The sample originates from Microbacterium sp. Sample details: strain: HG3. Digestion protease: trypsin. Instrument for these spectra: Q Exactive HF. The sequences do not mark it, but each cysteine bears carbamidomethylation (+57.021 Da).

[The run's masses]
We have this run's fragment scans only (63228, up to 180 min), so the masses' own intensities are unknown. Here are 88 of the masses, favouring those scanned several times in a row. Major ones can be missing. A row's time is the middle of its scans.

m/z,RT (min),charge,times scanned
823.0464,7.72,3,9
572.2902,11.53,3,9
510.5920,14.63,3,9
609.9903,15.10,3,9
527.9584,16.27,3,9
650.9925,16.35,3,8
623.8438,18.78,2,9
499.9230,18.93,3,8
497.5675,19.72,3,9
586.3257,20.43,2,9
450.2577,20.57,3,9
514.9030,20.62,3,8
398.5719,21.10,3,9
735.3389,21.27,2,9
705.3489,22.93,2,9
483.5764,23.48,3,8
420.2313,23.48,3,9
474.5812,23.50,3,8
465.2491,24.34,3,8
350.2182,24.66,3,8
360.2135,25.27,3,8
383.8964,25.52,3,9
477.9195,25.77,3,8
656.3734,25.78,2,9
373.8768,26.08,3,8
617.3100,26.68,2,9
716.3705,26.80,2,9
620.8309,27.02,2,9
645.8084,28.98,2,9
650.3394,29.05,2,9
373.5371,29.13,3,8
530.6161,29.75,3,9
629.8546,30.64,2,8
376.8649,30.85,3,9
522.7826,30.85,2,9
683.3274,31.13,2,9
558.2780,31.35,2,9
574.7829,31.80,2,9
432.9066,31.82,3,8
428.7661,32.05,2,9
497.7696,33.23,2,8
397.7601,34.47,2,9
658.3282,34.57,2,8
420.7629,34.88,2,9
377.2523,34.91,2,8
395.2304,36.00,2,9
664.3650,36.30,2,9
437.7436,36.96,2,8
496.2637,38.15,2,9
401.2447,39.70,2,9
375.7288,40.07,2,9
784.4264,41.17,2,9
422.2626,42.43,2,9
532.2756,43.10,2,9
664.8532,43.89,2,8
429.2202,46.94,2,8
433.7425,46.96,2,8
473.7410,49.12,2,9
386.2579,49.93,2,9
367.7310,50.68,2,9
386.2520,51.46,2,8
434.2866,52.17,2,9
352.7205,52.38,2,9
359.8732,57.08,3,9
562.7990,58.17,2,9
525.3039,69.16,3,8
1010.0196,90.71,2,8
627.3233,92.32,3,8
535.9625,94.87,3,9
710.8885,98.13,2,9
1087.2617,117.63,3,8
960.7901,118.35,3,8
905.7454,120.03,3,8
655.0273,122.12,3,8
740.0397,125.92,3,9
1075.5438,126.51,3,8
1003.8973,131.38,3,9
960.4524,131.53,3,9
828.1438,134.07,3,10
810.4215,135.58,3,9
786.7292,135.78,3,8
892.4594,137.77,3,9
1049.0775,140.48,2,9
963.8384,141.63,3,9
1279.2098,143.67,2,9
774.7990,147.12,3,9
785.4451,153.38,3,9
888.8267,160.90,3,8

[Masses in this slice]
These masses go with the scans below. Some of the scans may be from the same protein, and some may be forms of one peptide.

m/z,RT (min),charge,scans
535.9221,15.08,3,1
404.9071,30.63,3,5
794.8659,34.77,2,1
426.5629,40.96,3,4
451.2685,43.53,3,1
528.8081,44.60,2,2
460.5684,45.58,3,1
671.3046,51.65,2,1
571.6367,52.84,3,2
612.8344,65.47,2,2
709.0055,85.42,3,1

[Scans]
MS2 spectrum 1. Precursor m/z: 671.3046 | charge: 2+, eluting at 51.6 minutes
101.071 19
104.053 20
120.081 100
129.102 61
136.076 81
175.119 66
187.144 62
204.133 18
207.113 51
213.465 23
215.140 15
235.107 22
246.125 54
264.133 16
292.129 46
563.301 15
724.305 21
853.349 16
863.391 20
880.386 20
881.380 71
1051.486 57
Peaks accounted for: 175.119 = y1 +R, 563.301 = y4 +TWT, 880.386 = y7 +SDD, 292.129 = b2 +QY, 101.071 = a1, 264.133 = a2, 136.076 = Imm-Y
Potential peptides:
- QYGLSDDTWTR: probable

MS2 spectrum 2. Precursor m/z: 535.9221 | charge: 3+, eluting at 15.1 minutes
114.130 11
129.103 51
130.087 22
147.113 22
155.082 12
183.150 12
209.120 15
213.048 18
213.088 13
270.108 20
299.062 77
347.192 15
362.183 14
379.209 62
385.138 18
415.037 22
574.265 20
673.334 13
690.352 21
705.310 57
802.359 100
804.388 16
Peaks accounted for: 147.113 = y1 +K, 347.192 = y3 +AE, 705.310 = y7, 802.359 = y8 +P, 379.209 = b3 +QLH, 690.352 = b6 +PDV, 804.388 = b7 +N, 129.103 = y1-H2O, 130.087 = y1-NH3, 362.183 = b3-NH3, 574.265 = b5-NH3, 673.334 = b6-NH3, 155.082 = PG internal, 213.088 = PD internal, 270.108 = PGD internal, 385.138 = PGDD internal
Potential peptides:
- QLHPDVNPGDDAAEK: probable

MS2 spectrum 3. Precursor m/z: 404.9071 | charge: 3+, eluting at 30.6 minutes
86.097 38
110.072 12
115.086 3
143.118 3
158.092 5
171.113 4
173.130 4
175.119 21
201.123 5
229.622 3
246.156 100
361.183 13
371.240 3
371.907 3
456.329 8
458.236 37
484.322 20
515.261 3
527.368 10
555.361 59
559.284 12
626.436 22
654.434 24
Peaks accounted for: 175.119 = y1 +R, 246.156 = y2 +A, 361.183 = y3 +D, 458.236 = y4 +P, 229.622 = y4++, 559.284 = y5 +T, 371.240 = b3 +RLT, 484.322 = b4 +L, 555.361 = b5 +A, 654.434 = b6 +V, 158.092 = y1-NH3, 456.329 = a4, 527.368 = a5, 626.436 = a6, 143.118 = AV-CO internal, 171.113 = AV internal, 173.130 = VT-CO internal, 201.123 = VT internal, 86.097 = Imm-L/I
Potential peptides:
- RLTLAVTPDAR: confident

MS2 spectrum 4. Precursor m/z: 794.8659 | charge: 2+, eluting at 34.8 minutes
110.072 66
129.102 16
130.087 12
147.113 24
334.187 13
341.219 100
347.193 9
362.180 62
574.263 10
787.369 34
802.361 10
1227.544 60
Relative to scan 2, the neutral mass is about 17.03 Da lighter. Recurring here: that scan's y1, y3 and y8. Moved by the same mass: scan 2's b3 to 362.180, b7 to 787.369.
Peaks accounted for: 147.113 = y1 +K, 347.193 = y3 +AE, 802.361 = y8, 1227.544 = y12, 362.180 = b3 +(-17.03)-QLH, 574.263 = b5 +PD, 787.369 = b7 +VN, 129.102 = y1-H2O, 130.087 = y1-NH3, 334.187 = a3, 110.072 = Imm-H
Potential peptides:
- (-17.03)-QLHPDVNPGDDAAEK: probable

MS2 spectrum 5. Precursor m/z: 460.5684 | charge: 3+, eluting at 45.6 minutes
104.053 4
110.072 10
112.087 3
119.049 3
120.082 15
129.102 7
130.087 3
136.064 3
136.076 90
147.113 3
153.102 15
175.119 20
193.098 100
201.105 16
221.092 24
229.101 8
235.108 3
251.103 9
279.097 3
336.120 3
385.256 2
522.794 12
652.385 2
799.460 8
Peaks accounted for: 175.119 = y1 +R, 385.256 = y3 +PL, 522.794 = y9++, 221.092 = b2 +GY, 336.120 = b3 +D, 652.385 = y6-NH3, 799.460 = y7-NH3, 193.098 = a2, 201.105 = PM-CO internal, 229.101 = PM internal, 251.103 = YD-CO internal, 279.097 = YD internal, 104.053 = Imm-M, 112.087 = Imm-R-NH3, 120.082 = Imm-F, 136.076 = Imm-Y
Potential peptides:
- GYDPMFGARPLR: probable

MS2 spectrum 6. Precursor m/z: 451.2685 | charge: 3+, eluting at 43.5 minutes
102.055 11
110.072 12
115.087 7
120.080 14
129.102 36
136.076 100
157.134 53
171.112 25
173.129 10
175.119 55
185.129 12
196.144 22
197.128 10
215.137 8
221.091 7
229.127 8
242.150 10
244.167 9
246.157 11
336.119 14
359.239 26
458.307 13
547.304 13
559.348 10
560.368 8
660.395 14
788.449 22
Peaks accounted for: 175.119 = y1 +R, 246.157 = y2 +A, 359.239 = y3 +I, 458.307 = y4 +V, 559.348 = y5 +T, 660.395 = y6 +T, 229.127 = y2-NH3, 197.128 = a2, 102.055 = Imm-E
Potential peptides:
- (-17.03)-QLKLPETTVIAR: confident

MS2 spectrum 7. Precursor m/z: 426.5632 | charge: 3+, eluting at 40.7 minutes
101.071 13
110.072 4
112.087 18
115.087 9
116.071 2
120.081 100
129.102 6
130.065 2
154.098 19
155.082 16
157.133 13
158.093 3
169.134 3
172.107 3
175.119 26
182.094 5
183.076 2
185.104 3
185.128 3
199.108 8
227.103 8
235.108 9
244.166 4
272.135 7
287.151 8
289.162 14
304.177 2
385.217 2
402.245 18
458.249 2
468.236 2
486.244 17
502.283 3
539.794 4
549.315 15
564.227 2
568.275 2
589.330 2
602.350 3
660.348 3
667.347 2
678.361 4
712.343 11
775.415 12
Peaks accounted for: 175.119 = y1 +R, 289.162 = y2 +N, 402.245 = y3 +L, 549.315 = y4 +F, 678.361 = y5 +E, 775.415 = y6 +P, 539.794 = y8++ +FR, 158.093 = y1-NH3, 272.135 = y2-NH3, 385.217 = y3-NH3, 660.348 = y5-H2O, 182.094 = b2-H2O, 183.076 = b2-NH3, 486.244 = b4-NH3, 712.343 = b6-NH3, 101.071 = a1, 172.107 = a2, 199.108 = PE-CO internal, 227.103 = PE internal, 304.177 = FR internal, 112.087 = Imm-R-NH3, 120.081 = Imm-F
Potential peptides:
- QAFRPEFLNR: confident

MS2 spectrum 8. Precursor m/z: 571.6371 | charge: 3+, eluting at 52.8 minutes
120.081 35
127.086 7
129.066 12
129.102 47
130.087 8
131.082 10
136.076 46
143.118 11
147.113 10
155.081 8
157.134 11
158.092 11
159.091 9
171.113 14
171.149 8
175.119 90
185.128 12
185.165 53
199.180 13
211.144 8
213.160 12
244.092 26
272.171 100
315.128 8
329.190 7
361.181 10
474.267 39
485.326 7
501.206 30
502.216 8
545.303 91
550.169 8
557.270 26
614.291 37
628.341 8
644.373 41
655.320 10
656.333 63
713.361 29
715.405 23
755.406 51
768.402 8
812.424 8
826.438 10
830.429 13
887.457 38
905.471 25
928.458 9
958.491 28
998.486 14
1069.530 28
Peaks accounted for: 175.119 = y1 +R, 361.181 = y3 +AD, 474.267 = y4 +I, 545.303 = y5 +A, 644.373 = y6 +V, 715.405 = y7 +A, 830.429 = y8 +D, 887.457 = y9 +G, 958.491 = y10 +A, 557.270 = b5, 656.333 = b6 +V, 755.406 = b7 +V, 826.438 = b8 +A, 998.486 = b10 +GD, 1069.530 = b11 +A, 158.092 = y1-NH3, 812.424 = y8-H2O, 628.341 = a6, 129.066 = AG internal, 143.118 = VA-CO internal, 157.134 = AI-CO internal, 171.113 = VA internal, 185.128 = AI internal, 244.092 = AGD internal, 315.128 = AGDA internal
Potential peptides:
- GRDVEVVAGDAVAIADR: confident

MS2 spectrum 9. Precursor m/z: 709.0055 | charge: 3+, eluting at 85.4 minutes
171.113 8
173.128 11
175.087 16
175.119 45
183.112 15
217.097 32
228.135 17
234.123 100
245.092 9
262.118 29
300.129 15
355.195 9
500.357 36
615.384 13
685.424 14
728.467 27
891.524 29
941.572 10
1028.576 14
Peaks accounted for: 175.119 = y1 +R, 500.357 = y4 +LLV, 615.384 = y5 +D, 728.467 = y6 +L, 891.524 = y7 +Y, 1028.576 = y8 +H, 262.118 = b2 +NF, 245.092 = b2-NH3, 234.123 = a2, 300.129 = NNA internal
Potential peptides:
- NFNNAYDEEHYLDLLVR: probable

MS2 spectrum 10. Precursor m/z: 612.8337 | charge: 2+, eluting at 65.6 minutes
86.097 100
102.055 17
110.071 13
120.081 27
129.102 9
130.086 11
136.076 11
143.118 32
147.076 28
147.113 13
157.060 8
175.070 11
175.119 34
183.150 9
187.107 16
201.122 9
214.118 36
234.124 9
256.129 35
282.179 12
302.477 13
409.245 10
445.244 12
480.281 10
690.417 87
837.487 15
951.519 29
Peaks accounted for: 147.113 = y1 +K, 409.245 = y3 +YV, 480.281 = y4 +A, 690.417 = y6 +PI, 837.487 = y7 +F, 951.519 = y8 +N, 175.070 = b2 +SS, 129.102 = y1-H2O, 130.086 = y1-NH3, 157.060 = b2-H2O, 256.129 = b3-H2O, 147.076 = a2, 187.107 = SV internal, 214.118 = VN internal, 282.179 = PIA internal, 445.244 = PIAY internal, 86.097 = Imm-L/I, 120.081 = Imm-F, 136.076 = Imm-Y
Potential peptides:
- SSVNFPIAYVK: confident

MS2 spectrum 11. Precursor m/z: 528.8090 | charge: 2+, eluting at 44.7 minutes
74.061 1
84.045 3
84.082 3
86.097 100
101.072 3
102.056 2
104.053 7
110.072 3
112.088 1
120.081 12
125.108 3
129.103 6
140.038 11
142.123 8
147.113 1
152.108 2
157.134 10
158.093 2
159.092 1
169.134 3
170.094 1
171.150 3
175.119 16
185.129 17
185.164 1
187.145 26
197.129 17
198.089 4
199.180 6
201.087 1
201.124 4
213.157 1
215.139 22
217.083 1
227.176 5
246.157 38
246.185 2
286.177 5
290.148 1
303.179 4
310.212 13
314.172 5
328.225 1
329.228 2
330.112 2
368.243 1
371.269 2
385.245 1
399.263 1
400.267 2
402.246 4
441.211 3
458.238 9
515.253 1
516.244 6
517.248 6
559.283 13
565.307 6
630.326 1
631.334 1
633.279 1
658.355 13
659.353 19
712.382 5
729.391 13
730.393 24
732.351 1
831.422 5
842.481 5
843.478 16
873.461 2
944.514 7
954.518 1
Against scan 3, the neutral mass is about 156.10 Da lighter. The peaks in common include that scan's y1, y2, y4 and y5. Moved by the same mass: scan 3's b3 to 215.139 (b2 here), b4 to 328.225 (b3 here), b5 to 399.263 (b4 here).
Peaks accounted for: 175.119 = y1 +R, 246.157 = y2 +A, 458.238 = y4 +PD, 559.283 = y5 +T, 658.355 = y6 +V, 729.391 = y7 +A, 842.481 = y8 +L, 215.139 = b2 +LT, 328.225 = b3 +L, 399.263 = b4 +A, 158.093 = y1-NH3, 441.211 = y4-NH3, 197.129 = b2-H2O, 310.212 = b3-H2O, 187.145 = a2, 371.269 = a4, 157.134 = LA-CO internal, 185.129 = LA internal, 201.124 = VT internal, 286.177 = TLA internal, 385.245 = TLAV internal, 74.061 = Imm-T, 86.097 = Imm-L/I, 112.088 = Imm-R-NH3
Potential peptides:
- LTLAVTPDAR: confident
Probable second peptide in the scan: QSMFYVGAR (2+, m/z 529.76): 303.179 = y3, 402.246 = y4, 565.307 = y5, 712.382 = y6

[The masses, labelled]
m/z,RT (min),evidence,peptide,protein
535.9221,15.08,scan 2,QLHPDVNPGDDAAEK,-
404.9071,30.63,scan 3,RLTLAVTPDAR,AAA domain-containing protein (A0AAD3ZYJ2)
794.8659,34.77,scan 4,(-17.03)-QLHPDVNPGDDAAEK,-
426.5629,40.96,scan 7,QAFRPEFLNR,AAA domain-containing protein (A0AAD3ZYJ2)
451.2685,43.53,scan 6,(-17.03)-QLKLPETTVIAR,-
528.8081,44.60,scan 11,LTLAVTPDAR,AAA domain-containing protein (A0AAD3ZYJ2)
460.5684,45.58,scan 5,GYDPMFGARPLR,AAA domain-containing protein (A0AAD3ZYJ2)
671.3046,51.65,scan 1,QYGLSDDTWTR,Uncharacterized protein (A0A4Y4BCW4)
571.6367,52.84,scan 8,GRDVEVVAGDAVAIADR,Uncharacterized protein (A0A4Y4B4S5)
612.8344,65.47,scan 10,SSVNFPIAYVK,Uncharacterized protein (A0A4Y4BCW4)
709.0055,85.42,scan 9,NFNNAYDEEHYLDLLVR,-

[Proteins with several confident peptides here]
- Scans 1 and 10: 2 peptides of Uncharacterized protein (MLI01_31650, A0A4Y4BCW4, Microbacterium maritypicum). These scans cover residues 44-54 and 206-216 of its 262 residues.
- Scans 3, 5, 7 and 11: 4 peptides of AAA domain-containing protein (F6W70_00990, A0AAD3ZYJ2, Microbacterium maritypicum). These scans cover residues 604-613, 647-657 and 664-675 of its 735 residues.